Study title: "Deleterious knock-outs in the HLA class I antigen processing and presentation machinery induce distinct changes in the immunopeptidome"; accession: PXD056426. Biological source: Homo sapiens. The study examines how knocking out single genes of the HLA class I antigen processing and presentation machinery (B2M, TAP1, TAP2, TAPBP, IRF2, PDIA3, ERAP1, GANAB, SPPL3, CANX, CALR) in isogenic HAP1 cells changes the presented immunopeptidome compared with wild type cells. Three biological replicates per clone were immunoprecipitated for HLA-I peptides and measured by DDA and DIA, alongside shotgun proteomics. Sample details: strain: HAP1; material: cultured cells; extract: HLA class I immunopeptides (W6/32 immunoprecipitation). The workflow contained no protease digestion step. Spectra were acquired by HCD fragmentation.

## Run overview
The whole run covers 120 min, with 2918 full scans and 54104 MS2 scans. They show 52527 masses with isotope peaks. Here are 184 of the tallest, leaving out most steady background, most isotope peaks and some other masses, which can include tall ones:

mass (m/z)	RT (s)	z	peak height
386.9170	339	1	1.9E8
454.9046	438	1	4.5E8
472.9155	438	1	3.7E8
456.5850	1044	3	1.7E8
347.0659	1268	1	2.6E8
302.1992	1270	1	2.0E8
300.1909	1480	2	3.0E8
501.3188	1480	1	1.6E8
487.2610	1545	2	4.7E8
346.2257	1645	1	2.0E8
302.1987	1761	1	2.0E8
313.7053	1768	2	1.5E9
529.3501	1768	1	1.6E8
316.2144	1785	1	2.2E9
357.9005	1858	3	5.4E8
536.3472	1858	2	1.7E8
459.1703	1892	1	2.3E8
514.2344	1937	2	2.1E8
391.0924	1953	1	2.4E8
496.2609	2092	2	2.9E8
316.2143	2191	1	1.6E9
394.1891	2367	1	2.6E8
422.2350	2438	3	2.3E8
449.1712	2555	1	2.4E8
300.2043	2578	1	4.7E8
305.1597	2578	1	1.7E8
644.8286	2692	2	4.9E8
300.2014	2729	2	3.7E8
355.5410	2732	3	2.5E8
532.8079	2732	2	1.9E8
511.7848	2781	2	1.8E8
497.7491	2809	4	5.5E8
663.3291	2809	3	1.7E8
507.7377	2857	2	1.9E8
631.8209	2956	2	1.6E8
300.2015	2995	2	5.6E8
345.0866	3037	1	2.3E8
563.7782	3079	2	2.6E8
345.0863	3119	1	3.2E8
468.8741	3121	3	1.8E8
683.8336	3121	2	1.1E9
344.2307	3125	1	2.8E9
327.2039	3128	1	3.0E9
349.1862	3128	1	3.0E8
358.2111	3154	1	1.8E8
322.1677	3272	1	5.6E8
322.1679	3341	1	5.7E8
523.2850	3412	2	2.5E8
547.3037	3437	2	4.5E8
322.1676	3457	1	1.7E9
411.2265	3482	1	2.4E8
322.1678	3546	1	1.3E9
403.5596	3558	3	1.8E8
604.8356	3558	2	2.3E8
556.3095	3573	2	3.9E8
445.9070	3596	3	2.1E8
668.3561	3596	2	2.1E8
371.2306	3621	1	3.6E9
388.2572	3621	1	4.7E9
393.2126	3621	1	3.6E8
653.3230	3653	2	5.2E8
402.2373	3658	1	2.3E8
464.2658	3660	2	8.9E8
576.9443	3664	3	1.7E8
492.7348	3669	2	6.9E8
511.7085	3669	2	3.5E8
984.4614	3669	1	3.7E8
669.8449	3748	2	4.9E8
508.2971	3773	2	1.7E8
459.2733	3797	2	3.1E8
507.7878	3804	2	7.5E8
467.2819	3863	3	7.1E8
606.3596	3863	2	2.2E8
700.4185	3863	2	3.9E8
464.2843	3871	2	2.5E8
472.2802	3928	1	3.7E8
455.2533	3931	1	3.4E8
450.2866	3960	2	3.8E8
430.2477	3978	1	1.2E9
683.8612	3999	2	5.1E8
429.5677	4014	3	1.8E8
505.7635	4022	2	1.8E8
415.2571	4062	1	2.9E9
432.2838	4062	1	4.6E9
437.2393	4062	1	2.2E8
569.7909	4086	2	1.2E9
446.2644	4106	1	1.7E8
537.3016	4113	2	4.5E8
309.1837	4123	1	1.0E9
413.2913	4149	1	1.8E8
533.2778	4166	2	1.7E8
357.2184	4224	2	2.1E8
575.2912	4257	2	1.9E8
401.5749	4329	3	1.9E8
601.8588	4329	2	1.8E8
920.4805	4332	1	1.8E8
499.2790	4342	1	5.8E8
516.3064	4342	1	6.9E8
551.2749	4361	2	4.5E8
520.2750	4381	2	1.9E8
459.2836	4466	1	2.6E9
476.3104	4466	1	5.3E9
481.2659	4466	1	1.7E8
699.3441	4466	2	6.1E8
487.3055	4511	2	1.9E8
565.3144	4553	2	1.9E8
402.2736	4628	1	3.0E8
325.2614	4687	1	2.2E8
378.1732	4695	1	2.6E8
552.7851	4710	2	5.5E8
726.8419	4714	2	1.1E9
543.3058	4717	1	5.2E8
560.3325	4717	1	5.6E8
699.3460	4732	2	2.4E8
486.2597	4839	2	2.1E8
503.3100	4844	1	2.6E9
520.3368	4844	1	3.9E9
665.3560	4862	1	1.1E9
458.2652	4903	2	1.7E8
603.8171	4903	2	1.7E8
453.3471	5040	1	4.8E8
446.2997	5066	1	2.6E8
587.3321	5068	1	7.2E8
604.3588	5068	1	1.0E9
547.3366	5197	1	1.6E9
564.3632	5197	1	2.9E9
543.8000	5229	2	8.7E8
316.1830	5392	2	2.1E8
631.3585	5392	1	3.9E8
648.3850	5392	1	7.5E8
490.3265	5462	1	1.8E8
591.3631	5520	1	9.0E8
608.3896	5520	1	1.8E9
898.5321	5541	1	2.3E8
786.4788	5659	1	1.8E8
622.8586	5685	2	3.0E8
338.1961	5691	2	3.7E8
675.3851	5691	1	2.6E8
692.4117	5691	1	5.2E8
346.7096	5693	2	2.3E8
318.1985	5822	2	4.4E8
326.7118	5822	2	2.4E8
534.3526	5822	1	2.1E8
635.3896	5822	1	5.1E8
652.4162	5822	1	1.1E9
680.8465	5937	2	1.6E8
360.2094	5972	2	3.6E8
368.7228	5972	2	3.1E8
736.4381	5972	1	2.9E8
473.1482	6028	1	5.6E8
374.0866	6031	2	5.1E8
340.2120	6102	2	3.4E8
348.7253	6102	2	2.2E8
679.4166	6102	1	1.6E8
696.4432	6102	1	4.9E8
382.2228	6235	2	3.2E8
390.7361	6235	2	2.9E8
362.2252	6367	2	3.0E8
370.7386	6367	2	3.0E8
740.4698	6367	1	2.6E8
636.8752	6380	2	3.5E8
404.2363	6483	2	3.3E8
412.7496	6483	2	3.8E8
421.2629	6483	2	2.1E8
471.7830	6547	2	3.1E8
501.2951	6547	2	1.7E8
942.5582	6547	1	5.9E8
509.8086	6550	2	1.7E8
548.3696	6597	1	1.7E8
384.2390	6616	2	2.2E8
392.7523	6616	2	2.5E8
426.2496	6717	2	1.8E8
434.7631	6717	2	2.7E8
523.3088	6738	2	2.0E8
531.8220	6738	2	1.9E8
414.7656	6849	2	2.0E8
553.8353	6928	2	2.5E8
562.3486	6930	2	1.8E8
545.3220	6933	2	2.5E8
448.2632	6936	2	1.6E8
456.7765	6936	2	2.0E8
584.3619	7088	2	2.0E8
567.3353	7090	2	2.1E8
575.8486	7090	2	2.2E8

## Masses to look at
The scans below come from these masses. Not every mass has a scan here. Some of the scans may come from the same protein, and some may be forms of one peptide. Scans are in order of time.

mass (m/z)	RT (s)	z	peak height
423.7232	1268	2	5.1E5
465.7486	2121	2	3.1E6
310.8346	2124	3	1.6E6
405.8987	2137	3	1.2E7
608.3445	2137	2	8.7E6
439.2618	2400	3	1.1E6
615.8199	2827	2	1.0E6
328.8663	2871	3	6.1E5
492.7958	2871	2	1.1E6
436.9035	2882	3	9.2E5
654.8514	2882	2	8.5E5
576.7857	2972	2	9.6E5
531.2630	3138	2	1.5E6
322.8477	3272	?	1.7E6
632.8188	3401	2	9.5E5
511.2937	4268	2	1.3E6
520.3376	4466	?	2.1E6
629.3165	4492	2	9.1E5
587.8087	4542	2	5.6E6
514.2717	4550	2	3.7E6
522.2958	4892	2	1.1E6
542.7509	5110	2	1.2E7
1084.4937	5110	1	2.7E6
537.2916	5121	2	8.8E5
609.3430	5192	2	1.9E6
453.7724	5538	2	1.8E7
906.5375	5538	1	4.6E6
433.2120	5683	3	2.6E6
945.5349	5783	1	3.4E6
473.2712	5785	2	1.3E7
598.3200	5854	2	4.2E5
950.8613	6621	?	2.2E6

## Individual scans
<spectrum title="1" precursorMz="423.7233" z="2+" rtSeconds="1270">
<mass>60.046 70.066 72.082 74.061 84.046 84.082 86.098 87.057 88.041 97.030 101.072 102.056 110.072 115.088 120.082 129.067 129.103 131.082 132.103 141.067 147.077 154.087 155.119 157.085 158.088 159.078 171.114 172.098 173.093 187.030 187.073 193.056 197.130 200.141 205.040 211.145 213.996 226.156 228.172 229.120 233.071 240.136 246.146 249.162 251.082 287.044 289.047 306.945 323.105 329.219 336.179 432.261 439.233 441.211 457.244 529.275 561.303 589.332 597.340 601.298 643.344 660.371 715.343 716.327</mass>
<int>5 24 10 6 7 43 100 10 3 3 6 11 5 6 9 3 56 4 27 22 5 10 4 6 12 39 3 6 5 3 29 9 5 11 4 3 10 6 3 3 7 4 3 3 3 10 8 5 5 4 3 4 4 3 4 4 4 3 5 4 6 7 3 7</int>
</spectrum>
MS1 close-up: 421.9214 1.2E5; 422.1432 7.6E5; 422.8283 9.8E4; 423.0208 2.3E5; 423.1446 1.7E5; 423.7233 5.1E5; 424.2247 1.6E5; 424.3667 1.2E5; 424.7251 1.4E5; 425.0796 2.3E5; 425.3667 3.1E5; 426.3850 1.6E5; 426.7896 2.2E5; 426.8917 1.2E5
Interpreted peaks: 60.046 = immonium S, 84.046 = immonium E-H2O, 84.082 = immonium K-NH3, 86.098 = immonium L/I, 87.057 = immonium N, 102.056 = immonium E, 132.103 = y1, 159.078 = a2, 187.073 = b2, 246.146 = y2, 439.233 = b5-H2O, 457.244 = b5, 589.332 = y6, 601.298 = b7, 643.344 = y7-NH3, 660.371 = y7, 715.343 = b8
Match: GEAKASGNL
Estimated probability: 99%

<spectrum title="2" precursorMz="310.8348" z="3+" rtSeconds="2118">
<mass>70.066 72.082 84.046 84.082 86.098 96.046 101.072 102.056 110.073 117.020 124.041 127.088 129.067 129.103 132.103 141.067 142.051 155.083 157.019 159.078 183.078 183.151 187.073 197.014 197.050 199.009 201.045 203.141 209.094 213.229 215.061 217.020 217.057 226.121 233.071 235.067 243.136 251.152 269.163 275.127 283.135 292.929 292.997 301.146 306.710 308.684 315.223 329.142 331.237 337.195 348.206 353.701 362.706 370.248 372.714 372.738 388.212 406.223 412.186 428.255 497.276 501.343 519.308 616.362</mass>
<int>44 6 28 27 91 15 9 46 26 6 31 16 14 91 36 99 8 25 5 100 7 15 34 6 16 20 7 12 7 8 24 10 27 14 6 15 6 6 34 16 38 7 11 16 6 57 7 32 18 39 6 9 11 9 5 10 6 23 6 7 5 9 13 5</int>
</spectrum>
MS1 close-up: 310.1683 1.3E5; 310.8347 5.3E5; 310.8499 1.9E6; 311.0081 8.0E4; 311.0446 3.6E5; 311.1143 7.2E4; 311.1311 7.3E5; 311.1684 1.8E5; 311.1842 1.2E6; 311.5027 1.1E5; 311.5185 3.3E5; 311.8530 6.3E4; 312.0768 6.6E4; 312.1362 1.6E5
Interpreted peaks: 70.066 = immonium P, 84.046 = immonium E-H2O, 86.098 = immonium L/I, 102.056 = immonium E, 110.073 = immonium H, 132.103 = y1, 159.078 = a2, 187.073 = b2, 226.121 = internal AGP, 251.152 = y2-H2O, 269.163 = y2, 308.684 = y5(2+), 337.195 = y6(2+), 348.206 = internal PIH, 372.714 = y7(2+), 388.212 = y3-H2O, 406.223 = y3, 412.186 = b5, 519.308 = y4, 616.362 = y5
Match: GEAGPIHHL
Estimated probability: 99%

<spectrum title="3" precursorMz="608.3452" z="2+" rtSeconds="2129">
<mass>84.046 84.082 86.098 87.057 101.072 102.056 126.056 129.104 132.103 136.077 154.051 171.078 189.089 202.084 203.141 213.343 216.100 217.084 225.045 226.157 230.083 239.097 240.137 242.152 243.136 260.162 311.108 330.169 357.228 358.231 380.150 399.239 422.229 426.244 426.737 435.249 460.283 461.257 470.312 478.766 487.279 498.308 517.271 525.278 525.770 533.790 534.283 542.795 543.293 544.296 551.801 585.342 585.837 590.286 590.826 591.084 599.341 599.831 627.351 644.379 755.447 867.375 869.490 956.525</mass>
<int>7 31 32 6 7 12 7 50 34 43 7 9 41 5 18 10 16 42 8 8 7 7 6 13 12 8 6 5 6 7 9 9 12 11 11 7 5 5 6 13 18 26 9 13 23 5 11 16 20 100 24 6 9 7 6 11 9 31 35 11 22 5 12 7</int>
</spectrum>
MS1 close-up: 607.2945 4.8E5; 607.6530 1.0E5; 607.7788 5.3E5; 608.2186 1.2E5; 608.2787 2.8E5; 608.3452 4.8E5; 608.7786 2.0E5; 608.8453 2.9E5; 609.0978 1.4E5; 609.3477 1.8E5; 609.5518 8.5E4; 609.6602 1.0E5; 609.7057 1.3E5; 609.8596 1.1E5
Interpreted peaks: 84.046 = immonium E-H2O, 84.082 = immonium K-NH3, 86.098 = immonium L/I, 87.057 = immonium N, 101.072 = immonium Q, 102.056 = immonium E, 132.103 = y1, 242.152 = y2-H2O, 243.136 = y2-NH3, 260.162 = y2, 330.169 = y3-NH3, 399.239 = b3, 426.244 = b7-H2O(2+), 426.737 = b7-NH3(2+), 435.249 = b7(2+), 470.312 = a4, 478.766 = b8(2+), 498.308 = b4, 533.790 = b9-H2O(2+), 534.283 = b9-NH3(2+), 542.795 = b9(2+), 543.293 = b9(2+) iso1, 599.341 = parent-H2O(2+), 599.831 = parent-NH3(2+), 627.351 = b5, 755.447 = b6, 869.490 = b7, 956.525 = b8
Match: RELVEKNSQL
Estimated probability: 99%

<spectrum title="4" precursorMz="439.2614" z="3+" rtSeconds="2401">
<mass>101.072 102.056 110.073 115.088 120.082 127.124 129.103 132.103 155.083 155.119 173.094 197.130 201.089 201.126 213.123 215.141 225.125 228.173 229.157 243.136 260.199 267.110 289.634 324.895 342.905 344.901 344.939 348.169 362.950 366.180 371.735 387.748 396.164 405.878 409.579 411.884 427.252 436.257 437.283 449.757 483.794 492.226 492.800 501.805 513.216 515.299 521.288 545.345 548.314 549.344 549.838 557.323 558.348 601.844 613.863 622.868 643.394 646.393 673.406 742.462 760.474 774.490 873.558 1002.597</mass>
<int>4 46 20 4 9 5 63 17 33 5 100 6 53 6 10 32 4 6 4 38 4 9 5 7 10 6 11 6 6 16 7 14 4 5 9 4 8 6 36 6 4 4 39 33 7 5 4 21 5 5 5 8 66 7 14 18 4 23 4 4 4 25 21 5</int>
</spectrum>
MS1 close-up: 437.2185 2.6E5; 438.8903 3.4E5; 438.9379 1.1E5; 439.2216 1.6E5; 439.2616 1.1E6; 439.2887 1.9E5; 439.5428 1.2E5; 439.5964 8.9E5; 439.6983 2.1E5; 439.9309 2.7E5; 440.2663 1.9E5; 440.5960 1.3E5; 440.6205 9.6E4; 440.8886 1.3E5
Interpreted peaks: 102.056 = immonium E, 132.103 = y1, 173.094 = a2, 201.089 = b2, 215.141 = internal EL-CO, 225.125 = internal EL-H2O, 228.173 = internal VK, 243.136 = internal EL, 260.199 = y2, 387.748 = y6(2+), 437.283 = y7(2+), 492.800 = y8-H2O(2+), 501.805 = y8(2+), 515.299 = internal KTRE, 545.345 = y4, 549.344 = y9-H2O(2+), 549.838 = y9-NH3(2+), 558.348 = y9(2+), 613.863 = y10-H2O(2+), 622.868 = y10(2+), 646.393 = y5, 774.490 = y6, 873.558 = y7, 1002.597 = y8
Match: AELEVKTREKL
Estimated probability: 99%

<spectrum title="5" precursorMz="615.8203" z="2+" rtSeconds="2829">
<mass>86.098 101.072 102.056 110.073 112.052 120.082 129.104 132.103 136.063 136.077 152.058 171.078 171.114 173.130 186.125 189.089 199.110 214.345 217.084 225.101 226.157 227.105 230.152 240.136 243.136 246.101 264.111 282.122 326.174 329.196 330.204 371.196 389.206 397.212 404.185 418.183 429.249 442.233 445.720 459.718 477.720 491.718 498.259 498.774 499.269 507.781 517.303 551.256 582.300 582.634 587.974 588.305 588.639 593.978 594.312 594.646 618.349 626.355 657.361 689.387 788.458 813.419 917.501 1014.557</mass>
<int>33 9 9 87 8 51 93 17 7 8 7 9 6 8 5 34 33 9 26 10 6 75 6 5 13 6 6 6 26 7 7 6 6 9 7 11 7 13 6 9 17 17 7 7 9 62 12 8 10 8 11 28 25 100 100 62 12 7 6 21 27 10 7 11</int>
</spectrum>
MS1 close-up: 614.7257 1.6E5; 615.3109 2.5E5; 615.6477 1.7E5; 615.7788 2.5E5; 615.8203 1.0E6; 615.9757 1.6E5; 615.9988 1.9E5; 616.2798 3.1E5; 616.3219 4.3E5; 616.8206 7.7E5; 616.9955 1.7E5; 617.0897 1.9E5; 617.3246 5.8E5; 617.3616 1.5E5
Interpreted peaks: 86.098 = immonium L/I, 101.072 = immonium Q, 102.056 = immonium E, 132.103 = y1, 189.089 = a2, 217.084 = b2, 243.136 = y2-H2O, 326.174 = internal PEV, 371.196 = y3-H2O, 389.206 = y3, 397.212 = internal PEVA, 429.249 = internal ATKQ, 498.259 = internal PEVAT, 498.774 = y9-H2O(2+), 499.269 = y9-NH3(2+), 507.781 = y9(2+), 517.303 = y4, 618.349 = y5, 626.355 = internal PEVATK, 689.387 = y6, 788.458 = y7, 917.501 = y8, 1014.557 = y9
Match: SEPEVATKQEL
Estimated probability: 99%

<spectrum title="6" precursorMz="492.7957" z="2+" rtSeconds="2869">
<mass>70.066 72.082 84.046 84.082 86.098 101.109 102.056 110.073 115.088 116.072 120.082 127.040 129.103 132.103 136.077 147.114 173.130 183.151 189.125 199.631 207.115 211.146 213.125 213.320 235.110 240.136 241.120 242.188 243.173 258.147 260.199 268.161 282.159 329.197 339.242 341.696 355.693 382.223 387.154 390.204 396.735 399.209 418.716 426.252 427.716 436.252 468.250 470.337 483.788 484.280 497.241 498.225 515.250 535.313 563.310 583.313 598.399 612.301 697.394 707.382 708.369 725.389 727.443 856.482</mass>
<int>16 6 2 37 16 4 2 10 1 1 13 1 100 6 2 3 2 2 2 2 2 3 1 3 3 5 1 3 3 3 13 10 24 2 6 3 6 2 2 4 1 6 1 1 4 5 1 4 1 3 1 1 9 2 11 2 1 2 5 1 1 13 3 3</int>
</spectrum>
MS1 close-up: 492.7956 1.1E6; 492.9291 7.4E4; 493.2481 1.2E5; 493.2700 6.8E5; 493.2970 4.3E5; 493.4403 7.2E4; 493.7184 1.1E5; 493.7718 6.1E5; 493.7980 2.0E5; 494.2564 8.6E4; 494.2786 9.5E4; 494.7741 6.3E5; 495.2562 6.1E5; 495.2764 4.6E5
Interpreted peaks: 70.066 = immonium P, 84.046 = immonium E-H2O, 84.082 = immonium K-NH3, 86.098 = immonium L/I, 101.109 = a1, 102.056 = immonium E, 132.103 = y1, 240.136 = b2-H2O, 241.120 = b2-NH3, 242.188 = y2-H2O, 243.173 = y2-NH3, 258.147 = b2, 260.199 = y2, 339.242 = internal PLK, 387.154 = internal EEGA, 470.337 = y4, 483.788 = parent-H2O(2+), 484.280 = parent-NH3(2+), 497.241 = b5-H2O, 498.225 = b5-NH3, 515.250 = b5, 598.399 = y6, 612.301 = b6, 697.394 = a7, 707.382 = b7-H2O, 708.369 = b7-NH3, 725.389 = b7, 727.443 = y7, 856.482 = y8
Match: KEEGAPLKL
Estimated probability: 99%

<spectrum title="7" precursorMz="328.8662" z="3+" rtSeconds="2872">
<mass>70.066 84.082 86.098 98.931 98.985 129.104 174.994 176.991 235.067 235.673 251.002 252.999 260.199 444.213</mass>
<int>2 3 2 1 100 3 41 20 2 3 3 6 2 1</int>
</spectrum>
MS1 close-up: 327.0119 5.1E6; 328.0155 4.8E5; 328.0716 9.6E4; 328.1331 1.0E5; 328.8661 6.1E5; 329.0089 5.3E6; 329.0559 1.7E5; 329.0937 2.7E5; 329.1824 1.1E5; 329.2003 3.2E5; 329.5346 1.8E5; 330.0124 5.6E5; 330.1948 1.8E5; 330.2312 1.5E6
Interpreted peaks: 70.066 = immonium P, 84.082 = immonium K-NH3, 86.098 = immonium L/I, 235.673 = y4(2+), 260.199 = y2, 444.213 = b4
Match: KEEGAPLKL
Estimated probability: 90%

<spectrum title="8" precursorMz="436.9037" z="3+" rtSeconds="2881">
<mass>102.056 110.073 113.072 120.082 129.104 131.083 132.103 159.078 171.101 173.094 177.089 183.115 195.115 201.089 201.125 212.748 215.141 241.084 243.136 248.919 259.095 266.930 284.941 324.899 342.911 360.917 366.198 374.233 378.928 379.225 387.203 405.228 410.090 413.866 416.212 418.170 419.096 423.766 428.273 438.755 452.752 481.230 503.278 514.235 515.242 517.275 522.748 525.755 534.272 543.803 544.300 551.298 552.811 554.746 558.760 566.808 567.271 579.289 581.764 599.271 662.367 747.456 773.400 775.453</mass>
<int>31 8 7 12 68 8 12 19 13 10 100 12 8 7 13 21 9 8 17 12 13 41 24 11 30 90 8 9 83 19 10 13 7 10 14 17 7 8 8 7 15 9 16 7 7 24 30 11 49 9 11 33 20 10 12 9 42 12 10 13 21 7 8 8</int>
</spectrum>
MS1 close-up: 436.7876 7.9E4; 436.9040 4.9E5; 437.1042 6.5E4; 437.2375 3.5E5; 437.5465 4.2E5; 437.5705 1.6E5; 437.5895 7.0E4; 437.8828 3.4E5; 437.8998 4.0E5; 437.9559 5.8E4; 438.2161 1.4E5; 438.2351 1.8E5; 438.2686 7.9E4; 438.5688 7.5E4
Interpreted peaks: 102.056 = immonium E, 120.082 = immonium F, 159.078 = y2-H2O, 177.089 = y2, 379.225 = b6-H2O(2+), 405.228 = b3, 452.752 = b7(2+), 517.275 = b8(2+), 534.272 = b4, 566.808 = b9(2+), 662.367 = b5, 747.456 = a6, 775.453 = b6
Match: RTFEKIEEVSA
Estimated probability: 99%

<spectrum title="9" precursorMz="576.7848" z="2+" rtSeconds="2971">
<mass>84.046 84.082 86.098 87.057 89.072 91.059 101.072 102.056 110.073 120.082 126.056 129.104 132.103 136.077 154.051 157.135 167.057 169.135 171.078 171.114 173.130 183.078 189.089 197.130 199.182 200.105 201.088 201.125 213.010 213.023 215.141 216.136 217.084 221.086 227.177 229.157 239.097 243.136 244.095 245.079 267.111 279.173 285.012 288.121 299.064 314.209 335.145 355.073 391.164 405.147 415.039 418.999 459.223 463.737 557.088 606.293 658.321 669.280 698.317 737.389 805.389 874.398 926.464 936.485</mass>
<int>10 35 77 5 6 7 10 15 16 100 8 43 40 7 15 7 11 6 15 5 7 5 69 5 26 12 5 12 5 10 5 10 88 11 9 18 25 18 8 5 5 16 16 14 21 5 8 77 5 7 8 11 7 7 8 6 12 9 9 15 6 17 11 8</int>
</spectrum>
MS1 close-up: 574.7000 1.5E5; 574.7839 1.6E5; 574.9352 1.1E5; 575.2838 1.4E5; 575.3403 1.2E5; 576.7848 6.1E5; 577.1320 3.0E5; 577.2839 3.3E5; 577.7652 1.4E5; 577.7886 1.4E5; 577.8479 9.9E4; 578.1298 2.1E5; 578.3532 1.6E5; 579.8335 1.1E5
Interpreted peaks: 84.046 = immonium E-H2O, 84.082 = immonium K-NH3, 86.098 = immonium L/I, 87.057 = immonium N, 101.072 = immonium Q, 102.056 = immonium E, 120.082 = immonium F, 132.103 = y1, 183.078 = internal EA-H2O, 189.089 = a2, 200.105 = internal AQ, 201.088 = internal EA, 216.136 = internal SK, 217.084 = b2, 244.095 = internal NE, 279.173 = y2, 288.121 = b3, 391.164 = internal NEF, 459.223 = internal SKNE, 737.389 = y6, 874.398 = b8, 936.485 = y8
Match: SEAQSKNEFL
Estimated probability: 99%

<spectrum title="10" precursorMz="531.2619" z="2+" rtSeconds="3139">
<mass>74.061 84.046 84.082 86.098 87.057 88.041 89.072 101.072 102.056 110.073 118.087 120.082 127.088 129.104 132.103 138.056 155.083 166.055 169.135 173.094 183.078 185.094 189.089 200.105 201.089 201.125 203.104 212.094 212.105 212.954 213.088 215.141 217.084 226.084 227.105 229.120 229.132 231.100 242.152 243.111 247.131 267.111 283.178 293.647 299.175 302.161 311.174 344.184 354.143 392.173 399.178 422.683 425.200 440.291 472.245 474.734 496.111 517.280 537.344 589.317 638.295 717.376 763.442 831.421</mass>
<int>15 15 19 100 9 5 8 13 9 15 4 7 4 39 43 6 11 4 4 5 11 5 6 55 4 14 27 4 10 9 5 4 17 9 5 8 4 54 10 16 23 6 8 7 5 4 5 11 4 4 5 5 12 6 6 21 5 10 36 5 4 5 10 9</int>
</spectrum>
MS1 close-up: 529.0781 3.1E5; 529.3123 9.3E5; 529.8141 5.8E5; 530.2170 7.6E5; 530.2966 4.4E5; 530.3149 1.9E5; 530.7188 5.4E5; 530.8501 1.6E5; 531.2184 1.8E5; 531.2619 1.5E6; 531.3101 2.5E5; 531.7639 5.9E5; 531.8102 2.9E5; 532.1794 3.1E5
Interpreted peaks: 74.061 = a1, 84.046 = immonium E-H2O, 86.098 = immonium L/I, 87.057 = immonium N, 88.041 = immonium D, 101.072 = immonium Q, 102.056 = immonium E, 132.103 = y1, 203.104 = a2, 213.088 = b2-H2O, 229.120 = y2-H2O, 231.100 = b2, 247.131 = y2, 344.184 = b3, 472.245 = b4, 831.421 = y7
Match: TEIQNQTDL
Estimated probability: 90%

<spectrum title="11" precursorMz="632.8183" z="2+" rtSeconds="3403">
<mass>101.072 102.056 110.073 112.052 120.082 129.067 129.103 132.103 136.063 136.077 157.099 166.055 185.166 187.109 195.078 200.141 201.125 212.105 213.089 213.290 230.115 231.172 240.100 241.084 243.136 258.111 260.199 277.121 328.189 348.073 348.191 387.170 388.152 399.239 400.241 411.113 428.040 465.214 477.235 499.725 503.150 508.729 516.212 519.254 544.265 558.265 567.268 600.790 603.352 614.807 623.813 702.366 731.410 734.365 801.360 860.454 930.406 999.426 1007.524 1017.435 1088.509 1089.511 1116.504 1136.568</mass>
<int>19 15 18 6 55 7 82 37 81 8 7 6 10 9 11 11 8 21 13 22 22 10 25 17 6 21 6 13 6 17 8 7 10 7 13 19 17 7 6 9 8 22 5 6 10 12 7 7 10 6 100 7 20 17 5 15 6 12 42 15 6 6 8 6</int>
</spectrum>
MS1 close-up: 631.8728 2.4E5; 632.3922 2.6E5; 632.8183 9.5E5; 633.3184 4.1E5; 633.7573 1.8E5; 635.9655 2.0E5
Interpreted peaks: 101.072 = a1, 102.056 = immonium E, 120.082 = immonium F, 132.103 = y1, 187.109 = internal SV, 230.115 = a2, 231.172 = y2, 240.100 = b2-H2O, 241.084 = b2-NH3, 258.111 = b2, 277.121 = internal EF, 387.170 = b3-H2O, 388.152 = b3-NH3, 465.214 = b7-H2O(2+), 508.729 = b8-H2O(2+), 516.212 = b4-H2O, 558.265 = b9-H2O(2+), 567.268 = b9(2+), 603.352 = y5, 623.813 = parent-H2O(2+), 731.410 = y6, 801.360 = b6-NH3, 860.454 = y7, 930.406 = b7-NH3, 1007.524 = y8, 1017.435 = b8-NH3, 1116.504 = b9-NH3, 1136.568 = y9
Match: QEFEQRESVL
Estimated probability: 99%

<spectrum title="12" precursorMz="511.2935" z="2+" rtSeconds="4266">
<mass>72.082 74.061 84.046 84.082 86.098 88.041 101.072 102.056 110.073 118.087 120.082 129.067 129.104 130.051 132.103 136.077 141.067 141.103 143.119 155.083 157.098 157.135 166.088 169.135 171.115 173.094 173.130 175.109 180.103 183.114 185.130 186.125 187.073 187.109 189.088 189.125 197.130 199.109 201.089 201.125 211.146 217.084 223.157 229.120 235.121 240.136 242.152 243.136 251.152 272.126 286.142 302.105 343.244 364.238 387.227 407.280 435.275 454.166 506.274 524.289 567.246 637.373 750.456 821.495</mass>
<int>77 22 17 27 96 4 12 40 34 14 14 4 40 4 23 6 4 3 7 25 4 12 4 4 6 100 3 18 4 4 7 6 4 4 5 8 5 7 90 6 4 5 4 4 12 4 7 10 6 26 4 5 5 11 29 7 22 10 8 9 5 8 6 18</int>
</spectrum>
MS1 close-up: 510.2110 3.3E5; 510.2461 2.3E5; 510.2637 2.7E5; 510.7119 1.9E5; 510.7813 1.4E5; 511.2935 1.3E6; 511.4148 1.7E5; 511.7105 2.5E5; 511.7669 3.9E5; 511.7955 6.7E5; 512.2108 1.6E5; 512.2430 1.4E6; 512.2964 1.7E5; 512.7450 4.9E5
Interpreted peaks: 74.061 = immonium T, 84.046 = immonium E-H2O, 86.098 = immonium L/I, 102.056 = immonium E, 110.073 = immonium H, 132.103 = y1, 157.135 = internal AL-CO, 171.115 = y2-H2O, 173.094 = a2, 185.130 = internal AL, 189.125 = y2, 199.109 = internal PT, 201.089 = b2, 223.157 = internal IH-CO, 235.121 = internal HP, 251.152 = internal IH, 272.126 = b3, 364.238 = internal LIH, 387.227 = y4, 435.275 = internal ALIH, 506.274 = y5-H2O, 524.289 = y5, 637.373 = y6, 750.456 = y7, 821.495 = y8
Match: AEALIHPTGL
Estimated probability: 99%

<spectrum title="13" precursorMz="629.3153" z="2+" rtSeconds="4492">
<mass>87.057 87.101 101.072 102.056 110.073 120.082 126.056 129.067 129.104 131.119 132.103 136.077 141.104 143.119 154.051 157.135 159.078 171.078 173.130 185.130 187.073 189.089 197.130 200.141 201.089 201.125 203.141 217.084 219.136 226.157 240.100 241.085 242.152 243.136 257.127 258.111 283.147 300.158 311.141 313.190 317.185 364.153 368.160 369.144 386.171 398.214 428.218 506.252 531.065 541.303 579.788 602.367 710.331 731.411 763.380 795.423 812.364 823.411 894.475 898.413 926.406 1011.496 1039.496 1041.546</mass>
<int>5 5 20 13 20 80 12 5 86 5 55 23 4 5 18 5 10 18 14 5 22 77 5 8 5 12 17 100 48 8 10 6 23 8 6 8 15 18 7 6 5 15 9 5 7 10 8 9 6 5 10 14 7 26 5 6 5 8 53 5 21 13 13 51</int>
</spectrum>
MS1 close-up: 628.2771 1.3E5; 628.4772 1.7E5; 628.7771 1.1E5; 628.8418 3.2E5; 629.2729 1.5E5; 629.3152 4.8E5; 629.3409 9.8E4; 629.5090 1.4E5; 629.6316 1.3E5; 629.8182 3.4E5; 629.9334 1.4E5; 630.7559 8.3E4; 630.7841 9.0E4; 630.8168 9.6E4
Interpreted peaks: 87.057 = immonium N, 102.056 = immonium E, 120.082 = immonium F, 132.103 = y1, 136.077 = immonium Y, 189.089 = a2, 201.125 = y2-H2O, 217.084 = b2, 219.136 = y2, 283.147 = internal FY-CO, 311.141 = internal FY, 364.153 = b3, 602.367 = y5, 731.411 = y6, 812.364 = b6, 894.475 = y7, 898.413 = a7, 926.406 = b7, 1011.496 = a8, 1039.496 = b8, 1041.546 = y8
Match: SEFYERNLSL
Estimated probability: 99%

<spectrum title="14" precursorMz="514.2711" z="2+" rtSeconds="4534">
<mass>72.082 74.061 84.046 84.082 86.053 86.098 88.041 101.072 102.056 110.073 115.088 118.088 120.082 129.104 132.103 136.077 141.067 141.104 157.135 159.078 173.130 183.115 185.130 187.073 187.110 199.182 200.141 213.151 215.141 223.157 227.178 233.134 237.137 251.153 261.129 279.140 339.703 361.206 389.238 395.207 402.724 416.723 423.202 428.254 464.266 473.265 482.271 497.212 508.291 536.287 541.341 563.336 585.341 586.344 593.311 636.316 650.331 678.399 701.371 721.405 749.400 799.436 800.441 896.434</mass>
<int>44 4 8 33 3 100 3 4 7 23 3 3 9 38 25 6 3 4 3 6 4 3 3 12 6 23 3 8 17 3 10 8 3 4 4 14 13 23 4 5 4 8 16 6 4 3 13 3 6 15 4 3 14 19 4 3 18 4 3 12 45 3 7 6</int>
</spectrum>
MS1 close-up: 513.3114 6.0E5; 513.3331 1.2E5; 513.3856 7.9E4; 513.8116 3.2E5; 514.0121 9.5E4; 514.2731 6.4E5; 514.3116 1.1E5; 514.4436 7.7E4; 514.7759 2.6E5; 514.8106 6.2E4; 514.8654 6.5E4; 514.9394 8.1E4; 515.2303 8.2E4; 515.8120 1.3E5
Interpreted peaks: 72.082 = immonium V, 84.046 = immonium E-H2O, 86.098 = immonium L/I, 102.056 = immonium E, 110.073 = immonium H, 132.103 = y1, 159.078 = a2, 187.073 = b2, 215.141 = y2-CH4SO, 223.157 = internal HI-CO, 237.137 = internal VH, 251.153 = internal HI, 261.129 = y2-H2O, 279.140 = y2, 395.207 = a4, 423.202 = b4, 428.254 = y5-CH4SO, 482.271 = parent-CH4SO(2+), 508.291 = a5, 536.287 = b5, 541.341 = y6-CH4SO, 593.311 = b6, 650.331 = b7, 678.399 = y7-CH4SO, 721.405 = a8, 749.400 = b8, 896.434 = b9
Match: GEVHIGGVM[Oxidation]L
Estimated probability: 99%

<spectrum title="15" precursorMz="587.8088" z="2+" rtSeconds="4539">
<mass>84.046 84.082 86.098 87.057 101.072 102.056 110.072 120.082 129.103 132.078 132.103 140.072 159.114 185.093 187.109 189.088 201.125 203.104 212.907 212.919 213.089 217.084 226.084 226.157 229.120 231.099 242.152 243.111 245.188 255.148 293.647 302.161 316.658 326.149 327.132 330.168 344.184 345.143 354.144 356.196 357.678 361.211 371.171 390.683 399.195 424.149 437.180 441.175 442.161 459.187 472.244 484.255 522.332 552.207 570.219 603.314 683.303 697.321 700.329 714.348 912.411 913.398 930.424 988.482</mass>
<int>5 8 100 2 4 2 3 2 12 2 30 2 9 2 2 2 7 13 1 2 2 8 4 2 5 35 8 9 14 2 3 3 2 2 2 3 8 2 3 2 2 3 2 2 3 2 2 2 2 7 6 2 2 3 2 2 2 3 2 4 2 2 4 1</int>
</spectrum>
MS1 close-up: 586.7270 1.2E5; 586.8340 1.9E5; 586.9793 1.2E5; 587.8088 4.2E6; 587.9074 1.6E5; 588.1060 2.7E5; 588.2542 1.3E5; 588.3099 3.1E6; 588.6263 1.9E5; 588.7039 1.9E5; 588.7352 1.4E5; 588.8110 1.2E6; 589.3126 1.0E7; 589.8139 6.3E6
Against scan 10, the neutral mass is about 113.09 Da heavier. Shared peaks include that scan's b2, b3, b4 and y1.
Interpreted peaks: 84.046 = immonium E-H2O, 86.098 = immonium L/I, 87.057 = immonium N, 101.072 = immonium Q, 102.056 = immonium E, 132.103 = y1, 189.088 = internal TD-CO, 201.125 = internal DL-CO, 203.104 = a2, 213.089 = b2-H2O, 217.084 = internal TD, 229.120 = internal DL, 231.099 = b2, 242.152 = internal IQ, 243.111 = internal QN, 245.188 = y2, 327.132 = internal QTD-H2O, 330.168 = internal TDL, 344.184 = b3, 345.143 = internal QTD, 356.196 = internal IQN, 371.171 = internal QNQ, 459.187 = internal NQTD, 472.244 = b4, 484.255 = internal IQNQ, 697.321 = b6-NH3, 714.348 = b6, 912.411 = b8-H2O, 913.398 = b8-NH3, 930.424 = b8
Match: TEIQNQTDLL
Estimated probability: 99%

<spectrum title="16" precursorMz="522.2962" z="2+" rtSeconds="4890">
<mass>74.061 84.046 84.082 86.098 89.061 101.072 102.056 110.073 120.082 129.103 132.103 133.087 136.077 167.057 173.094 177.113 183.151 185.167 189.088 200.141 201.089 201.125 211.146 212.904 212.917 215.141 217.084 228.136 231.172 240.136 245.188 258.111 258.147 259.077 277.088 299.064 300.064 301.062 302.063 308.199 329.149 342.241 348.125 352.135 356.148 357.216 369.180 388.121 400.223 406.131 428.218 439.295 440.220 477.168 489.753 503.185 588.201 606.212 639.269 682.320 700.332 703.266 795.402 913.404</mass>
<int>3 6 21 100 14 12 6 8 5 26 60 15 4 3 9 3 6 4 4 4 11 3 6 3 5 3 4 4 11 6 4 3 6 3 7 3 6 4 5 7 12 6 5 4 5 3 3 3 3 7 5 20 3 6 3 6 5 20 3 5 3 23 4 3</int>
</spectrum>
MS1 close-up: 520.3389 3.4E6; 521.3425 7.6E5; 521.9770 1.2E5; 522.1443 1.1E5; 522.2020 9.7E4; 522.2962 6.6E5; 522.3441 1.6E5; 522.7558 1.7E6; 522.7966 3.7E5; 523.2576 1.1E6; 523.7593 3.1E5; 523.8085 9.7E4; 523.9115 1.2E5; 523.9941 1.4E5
Interpreted peaks: 84.046 = immonium E-H2O, 86.098 = immonium L/I, 101.072 = immonium Q, 102.056 = immonium E, 132.103 = y1, 173.094 = a2, 201.089 = b2, 231.172 = y2, 240.136 = internal GSL-H2O, 258.147 = internal GSL, 329.149 = b3, 357.216 = internal GSLV, 400.223 = a4, 428.218 = b4, 682.320 = b7-H2O, 700.332 = b7, 795.402 = b8-H2O
Match: AEQVQGSLVL
Estimated probability: 99%

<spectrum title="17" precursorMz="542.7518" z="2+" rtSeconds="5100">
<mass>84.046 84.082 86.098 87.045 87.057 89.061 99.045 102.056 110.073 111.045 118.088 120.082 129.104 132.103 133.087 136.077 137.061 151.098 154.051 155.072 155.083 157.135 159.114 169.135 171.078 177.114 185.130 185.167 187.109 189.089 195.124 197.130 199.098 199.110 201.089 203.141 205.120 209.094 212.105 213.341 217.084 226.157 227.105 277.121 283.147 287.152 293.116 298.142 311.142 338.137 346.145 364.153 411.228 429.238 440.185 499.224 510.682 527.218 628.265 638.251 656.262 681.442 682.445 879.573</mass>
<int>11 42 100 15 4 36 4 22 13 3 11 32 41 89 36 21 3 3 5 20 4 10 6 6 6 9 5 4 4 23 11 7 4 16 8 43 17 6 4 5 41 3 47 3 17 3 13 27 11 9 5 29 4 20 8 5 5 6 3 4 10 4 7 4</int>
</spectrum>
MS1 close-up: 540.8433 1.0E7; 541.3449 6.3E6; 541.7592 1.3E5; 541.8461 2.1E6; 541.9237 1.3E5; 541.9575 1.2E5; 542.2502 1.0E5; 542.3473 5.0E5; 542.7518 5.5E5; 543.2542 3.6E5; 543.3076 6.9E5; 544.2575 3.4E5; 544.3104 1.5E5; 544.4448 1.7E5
Interpreted peaks: 84.046 = immonium E-H2O, 86.098 = immonium L/I, 102.056 = immonium E, 120.082 = immonium F, 132.103 = y1, 136.077 = immonium Y, 185.130 = y2-H2O, 189.089 = a2, 199.110 = internal EP-CO, 201.089 = internal EA, 203.141 = y2, 209.094 = internal EP-H2O, 217.084 = b2, 227.105 = internal EP, 277.121 = internal EF, 283.147 = internal FY-CO, 293.116 = internal YE, 298.142 = internal PEA, 311.142 = internal FY, 346.145 = b3-H2O, 364.153 = b3, 411.228 = y4-H2O, 429.238 = y4, 440.185 = internal EFY, 499.224 = a4, 527.218 = b4, 628.265 = a5, 638.251 = b5-H2O, 656.262 = b5
Match: SEFYEPEAL
Estimated probability: 99%

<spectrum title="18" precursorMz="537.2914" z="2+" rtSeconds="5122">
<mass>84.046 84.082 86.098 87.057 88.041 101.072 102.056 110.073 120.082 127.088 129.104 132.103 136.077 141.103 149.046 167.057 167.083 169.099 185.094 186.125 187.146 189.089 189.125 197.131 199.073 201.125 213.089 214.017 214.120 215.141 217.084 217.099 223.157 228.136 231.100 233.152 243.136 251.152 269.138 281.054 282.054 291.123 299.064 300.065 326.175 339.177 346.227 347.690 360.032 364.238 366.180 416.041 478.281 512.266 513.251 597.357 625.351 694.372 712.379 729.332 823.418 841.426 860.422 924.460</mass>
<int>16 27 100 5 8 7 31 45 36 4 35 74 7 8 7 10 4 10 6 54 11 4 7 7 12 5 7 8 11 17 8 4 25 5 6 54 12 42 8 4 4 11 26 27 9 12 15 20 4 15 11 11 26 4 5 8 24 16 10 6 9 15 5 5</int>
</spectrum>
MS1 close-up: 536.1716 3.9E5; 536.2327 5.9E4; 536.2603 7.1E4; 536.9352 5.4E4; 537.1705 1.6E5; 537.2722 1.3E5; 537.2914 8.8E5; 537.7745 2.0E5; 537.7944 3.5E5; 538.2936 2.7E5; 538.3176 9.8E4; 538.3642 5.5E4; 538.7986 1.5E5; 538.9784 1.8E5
Interpreted peaks: 84.046 = immonium E-H2O, 86.098 = immonium L/I, 87.057 = immonium N, 102.056 = immonium E, 110.073 = immonium H, 120.082 = immonium F, 132.103 = y1, 189.089 = internal SE-CO, 199.073 = internal SE-H2O, 213.089 = internal ET-H2O, 215.141 = y2-H2O, 217.084 = internal SE, 223.157 = a2, 228.136 = internal IN, 231.100 = internal ET, 233.152 = y2, 251.152 = b2, 346.227 = b3-H2O, 347.690 = b6-H2O(2+), 364.238 = b3, 478.281 = b4, 597.357 = a5, 625.351 = b5, 694.372 = b6-H2O, 712.379 = b6, 841.426 = b7, 924.460 = b8-H2O
Match: HLINFSETL
Estimated probability: 99%

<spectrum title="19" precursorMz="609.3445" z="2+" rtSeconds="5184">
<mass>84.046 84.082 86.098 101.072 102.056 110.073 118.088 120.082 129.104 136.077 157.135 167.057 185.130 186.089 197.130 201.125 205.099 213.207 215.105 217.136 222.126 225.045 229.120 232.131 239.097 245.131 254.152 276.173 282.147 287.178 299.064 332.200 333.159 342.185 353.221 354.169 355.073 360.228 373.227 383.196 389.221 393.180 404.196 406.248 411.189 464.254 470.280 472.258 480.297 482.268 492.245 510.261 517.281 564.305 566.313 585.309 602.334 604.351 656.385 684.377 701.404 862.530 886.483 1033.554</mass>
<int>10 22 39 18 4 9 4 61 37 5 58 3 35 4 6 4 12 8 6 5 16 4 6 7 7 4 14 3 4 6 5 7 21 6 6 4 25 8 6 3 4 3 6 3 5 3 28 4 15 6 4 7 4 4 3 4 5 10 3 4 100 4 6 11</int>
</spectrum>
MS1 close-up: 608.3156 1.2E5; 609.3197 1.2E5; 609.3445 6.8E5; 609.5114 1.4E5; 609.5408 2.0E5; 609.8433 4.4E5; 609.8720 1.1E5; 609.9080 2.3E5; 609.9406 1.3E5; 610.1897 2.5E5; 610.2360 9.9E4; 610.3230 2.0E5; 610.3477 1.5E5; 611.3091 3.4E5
Interpreted peaks: 84.046 = immonium Q-NH3, 84.082 = immonium K-NH3, 86.098 = immonium L/I, 101.072 = immonium Q, 118.088 = y1, 120.082 = immonium F, 157.135 = a2, 185.130 = b2, 186.089 = internal GQ, 205.099 = internal FG, 215.105 = y2-NH3, 217.136 = internal PF-CO, 232.131 = y2, 245.131 = internal PF, 276.173 = internal FK, 332.200 = b3, 333.159 = internal FGQ, 342.185 = internal PPF, 360.228 = y3, 373.227 = internal PFK, 389.221 = b4, 470.280 = internal PPFK, 517.281 = b5, 604.351 = y5, 684.377 = y6-NH3, 701.404 = y6, 886.483 = y8, 1033.554 = y9
Match: ALFGQPPFKNV
Estimated probability: 99%

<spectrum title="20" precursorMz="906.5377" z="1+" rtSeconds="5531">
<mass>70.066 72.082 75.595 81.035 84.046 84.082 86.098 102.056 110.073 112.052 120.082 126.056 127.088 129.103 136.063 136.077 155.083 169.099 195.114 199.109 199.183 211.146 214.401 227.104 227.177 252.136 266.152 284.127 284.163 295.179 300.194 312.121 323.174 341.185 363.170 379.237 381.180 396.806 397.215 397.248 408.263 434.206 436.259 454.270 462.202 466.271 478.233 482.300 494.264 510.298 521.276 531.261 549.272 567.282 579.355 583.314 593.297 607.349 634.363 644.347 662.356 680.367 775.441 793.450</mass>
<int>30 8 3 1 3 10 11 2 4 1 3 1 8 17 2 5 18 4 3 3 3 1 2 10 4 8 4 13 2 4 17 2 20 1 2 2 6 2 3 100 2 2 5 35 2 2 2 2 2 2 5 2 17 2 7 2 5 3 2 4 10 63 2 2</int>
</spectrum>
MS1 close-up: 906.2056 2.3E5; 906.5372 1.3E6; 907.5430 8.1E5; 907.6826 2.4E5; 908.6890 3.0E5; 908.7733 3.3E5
Interpreted peaks: 70.066 = immonium P, 84.046 = immonium E-H2O, 86.098 = immonium L/I, 102.056 = immonium E, 127.088 = internal GP-CO, 155.083 = internal GP, 169.099 = internal PA, 195.114 = internal PP, 199.109 = internal PE-CO, 199.183 = a2, 211.146 = internal LP, 227.104 = internal PE, 227.177 = b2, 252.136 = internal GPP, 266.152 = internal PPA, 284.127 = internal PEG, 300.194 = y3, 323.174 = internal GPPA, 379.237 = y4-H2O, 381.180 = internal PEGP, 397.215 = internal LPEG, 397.248 = y4, 454.270 = y5, 478.233 = internal PEGPP, 482.300 = a5, 510.298 = b5, 549.272 = internal PEGPPA, 579.355 = a6, 583.314 = y6, 607.349 = b6, 662.356 = y7-H2O, 680.367 = y7, 775.441 = b8, 793.450 = y8
Match: LLPEGPPAI
Estimated probability: 99%

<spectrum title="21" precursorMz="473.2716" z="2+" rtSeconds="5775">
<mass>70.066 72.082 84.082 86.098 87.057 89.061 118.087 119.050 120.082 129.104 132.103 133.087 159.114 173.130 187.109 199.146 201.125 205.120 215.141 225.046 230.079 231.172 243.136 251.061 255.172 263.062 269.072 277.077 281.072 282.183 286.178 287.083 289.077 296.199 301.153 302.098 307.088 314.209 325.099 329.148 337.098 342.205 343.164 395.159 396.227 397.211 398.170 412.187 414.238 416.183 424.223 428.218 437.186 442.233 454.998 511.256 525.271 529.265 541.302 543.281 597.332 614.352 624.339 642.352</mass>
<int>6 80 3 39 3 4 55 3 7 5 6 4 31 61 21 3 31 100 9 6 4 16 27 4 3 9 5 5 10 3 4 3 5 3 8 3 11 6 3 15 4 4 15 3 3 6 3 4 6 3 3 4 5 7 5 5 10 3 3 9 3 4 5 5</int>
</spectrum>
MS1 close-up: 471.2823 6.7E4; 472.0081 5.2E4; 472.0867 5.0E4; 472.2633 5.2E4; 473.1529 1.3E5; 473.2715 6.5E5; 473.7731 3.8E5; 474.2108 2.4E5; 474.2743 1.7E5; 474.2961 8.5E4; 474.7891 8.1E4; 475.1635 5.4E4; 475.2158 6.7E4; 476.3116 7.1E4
Interpreted peaks: 72.082 = immonium V, 86.098 = immonium L/I, 118.087 = y1, 173.130 = a2, 187.109 = y2-H2O, 199.146 = internal VV, 201.125 = b2, 205.120 = y2, 230.079 = internal GGD, 286.178 = y3-H2O, 296.199 = b3-H2O, 314.209 = b3, 329.148 = internal GGDV, 343.164 = internal LGGD, 525.271 = b6-H2O, 543.281 = b6, 614.352 = a7, 624.339 = b7-H2O, 642.352 = b7
Match: SLLGGDVVSV
Estimated probability: 99%

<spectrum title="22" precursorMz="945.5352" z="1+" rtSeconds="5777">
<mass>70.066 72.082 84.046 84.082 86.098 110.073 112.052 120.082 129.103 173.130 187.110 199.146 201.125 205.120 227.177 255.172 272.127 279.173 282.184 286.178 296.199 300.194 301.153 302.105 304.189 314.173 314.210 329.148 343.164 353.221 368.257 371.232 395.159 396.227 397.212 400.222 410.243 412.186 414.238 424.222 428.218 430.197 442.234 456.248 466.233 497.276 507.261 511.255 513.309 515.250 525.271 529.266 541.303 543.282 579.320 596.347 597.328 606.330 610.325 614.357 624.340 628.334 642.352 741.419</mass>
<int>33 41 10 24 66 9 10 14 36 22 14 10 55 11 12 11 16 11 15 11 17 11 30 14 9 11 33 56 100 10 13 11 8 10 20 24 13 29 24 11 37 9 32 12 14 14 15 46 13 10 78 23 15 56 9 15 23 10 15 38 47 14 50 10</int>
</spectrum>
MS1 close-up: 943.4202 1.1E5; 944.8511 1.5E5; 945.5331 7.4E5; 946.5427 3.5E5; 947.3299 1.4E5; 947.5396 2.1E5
The same neutral mass as scan 21, at another charge and at about the same time. Shared peaks include scan 21's b2, b3, b6, b7 and y2.
Interpreted peaks: 72.082 = immonium V, 86.098 = immonium L/I, 173.130 = a2, 187.110 = y2-H2O, 201.125 = b2, 205.120 = y2, 272.127 = internal GDV, 286.178 = y3-H2O, 304.189 = y3, 314.173 = internal DVV, 314.210 = b3, 329.148 = internal GGDV, 343.164 = internal LGGD, 371.232 = b4, 410.243 = b5-H2O, 525.271 = b6-H2O, 543.282 = b6, 614.357 = a7, 624.340 = b7-H2O, 642.352 = b7, 741.419 = b8
Match: SLLGGDVVSV
Estimated probability: 99%

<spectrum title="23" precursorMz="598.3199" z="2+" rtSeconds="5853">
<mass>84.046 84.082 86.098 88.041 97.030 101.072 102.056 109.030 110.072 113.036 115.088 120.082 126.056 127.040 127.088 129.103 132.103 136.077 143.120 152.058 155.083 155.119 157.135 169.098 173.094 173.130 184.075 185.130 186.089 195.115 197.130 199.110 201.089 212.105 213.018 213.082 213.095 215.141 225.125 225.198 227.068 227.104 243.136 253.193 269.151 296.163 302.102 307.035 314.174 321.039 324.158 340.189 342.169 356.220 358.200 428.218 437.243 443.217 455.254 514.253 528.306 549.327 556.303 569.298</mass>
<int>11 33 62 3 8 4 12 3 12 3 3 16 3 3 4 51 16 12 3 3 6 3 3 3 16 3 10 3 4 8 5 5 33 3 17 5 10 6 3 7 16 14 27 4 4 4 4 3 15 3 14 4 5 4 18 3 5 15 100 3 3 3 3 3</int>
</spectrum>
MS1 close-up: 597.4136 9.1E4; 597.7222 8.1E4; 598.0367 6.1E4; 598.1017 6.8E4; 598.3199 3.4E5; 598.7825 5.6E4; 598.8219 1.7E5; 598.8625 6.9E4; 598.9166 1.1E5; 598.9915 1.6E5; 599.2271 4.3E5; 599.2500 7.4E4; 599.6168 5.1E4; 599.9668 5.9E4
Interpreted peaks: 84.046 = immonium E-H2O, 86.098 = immonium L/I, 102.056 = immonium E, 132.103 = y1, 157.135 = internal IA-CO, 173.094 = a2, 185.130 = internal IA, 186.089 = internal AN, 195.115 = internal PP, 199.110 = internal PE-CO, 201.089 = b2, 212.105 = internal NP, 227.104 = internal PE, 243.136 = y2-H2O, 296.163 = b3-H2O, 314.174 = b3, 324.158 = internal PPE, 340.189 = y3-H2O, 356.220 = internal LEI, 358.200 = y3, 428.218 = internal EIAN, 437.243 = y4-H2O, 443.217 = b4, 455.254 = y4, 528.306 = a5, 556.303 = b5, 569.298 = y5
Match: AELEIANPPEL
Estimated probability: 99%

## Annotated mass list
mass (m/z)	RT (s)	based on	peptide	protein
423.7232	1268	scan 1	GEAKASGNL	GPSM1 (or a close relative)
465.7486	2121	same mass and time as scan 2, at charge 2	GEAGPIHHL	AMPD2
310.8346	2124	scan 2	GEAGPIHHL	AMPD2
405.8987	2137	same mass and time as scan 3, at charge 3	RELVEKNSQL	TSC22D3
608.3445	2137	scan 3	RELVEKNSQL	TSC22D3
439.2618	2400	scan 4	AELEVKTREKL	YEATS4
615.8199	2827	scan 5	SEPEVATKQEL	LIG1
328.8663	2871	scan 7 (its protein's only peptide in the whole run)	KEEGAPLKL	PHC2 (rests on one peptide)
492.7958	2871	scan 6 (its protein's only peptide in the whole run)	KEEGAPLKL	PHC2 (rests on one peptide)
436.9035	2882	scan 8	RTFEKIEEVSA	LIG1
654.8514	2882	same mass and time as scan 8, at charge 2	RTFEKIEEVSA	LIG1
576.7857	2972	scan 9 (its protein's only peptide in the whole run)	SEAQSKNEFL	CEP290 (rests on one peptide)
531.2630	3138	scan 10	TEIQNQTDL	IARS1
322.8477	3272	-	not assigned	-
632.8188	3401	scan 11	QEFEQRESVL	CNTLN
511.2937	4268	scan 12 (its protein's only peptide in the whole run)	AEALIHPTGL	CDH6 (rests on one peptide)
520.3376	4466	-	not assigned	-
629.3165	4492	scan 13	SEFYERNLSL	GPSM1
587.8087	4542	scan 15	TEIQNQTDLL	IARS1
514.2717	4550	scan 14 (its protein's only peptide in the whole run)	GEVHIGGVM[Oxidation]L	FERMT2 (rests on one peptide)
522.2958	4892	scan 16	AEQVQGSLVL	TIMELESS
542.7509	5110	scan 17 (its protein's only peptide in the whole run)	SEFYEPEAL	RUFY1 (rests on one peptide)
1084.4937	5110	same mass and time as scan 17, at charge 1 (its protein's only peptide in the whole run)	SEFYEPEAL	RUFY1 (rests on one peptide)
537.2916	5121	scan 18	HLINFSETL	CYFIP1
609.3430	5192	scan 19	ALFGQPPFKNV	IARS1
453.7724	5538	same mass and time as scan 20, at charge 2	LLPEGPPAI	HERPUD1
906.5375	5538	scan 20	LLPEGPPAI	HERPUD1
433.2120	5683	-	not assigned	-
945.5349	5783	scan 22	SLLGGDVVSV	TSC22D3
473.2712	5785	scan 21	SLLGGDVVSV	TSC22D3
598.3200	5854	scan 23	AELEIANPPEL	KDM3A
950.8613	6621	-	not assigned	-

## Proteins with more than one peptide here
- Scans 1 and 13: 2 peptides of G-protein-signaling modulator 1 (GPSM1, Q86YR5). These scans cover residues 104-112 and 189-198 of its 675 residues. 1 of the peptides could also come from a close relative.
- Scans 3, 21 and 22: 2 peptides of TSC22 domain family protein 3 (TSC22D3, Q99576). These scans cover residues 27-36 and 81-90 of its 134 residues.
- Scans 5 and 8: 2 peptides of DNA ligase 1 (LIG1, P18858). These scans cover residues 201-211 and 294-304 of its 919 residues.
- Scans 10, 15 and 19: 3 peptides of Isoleucine--tRNA ligase, cytoplasmic (IARS1, P41252). These scans cover residues 577-587 and 1136-1145 of its 1262 residues.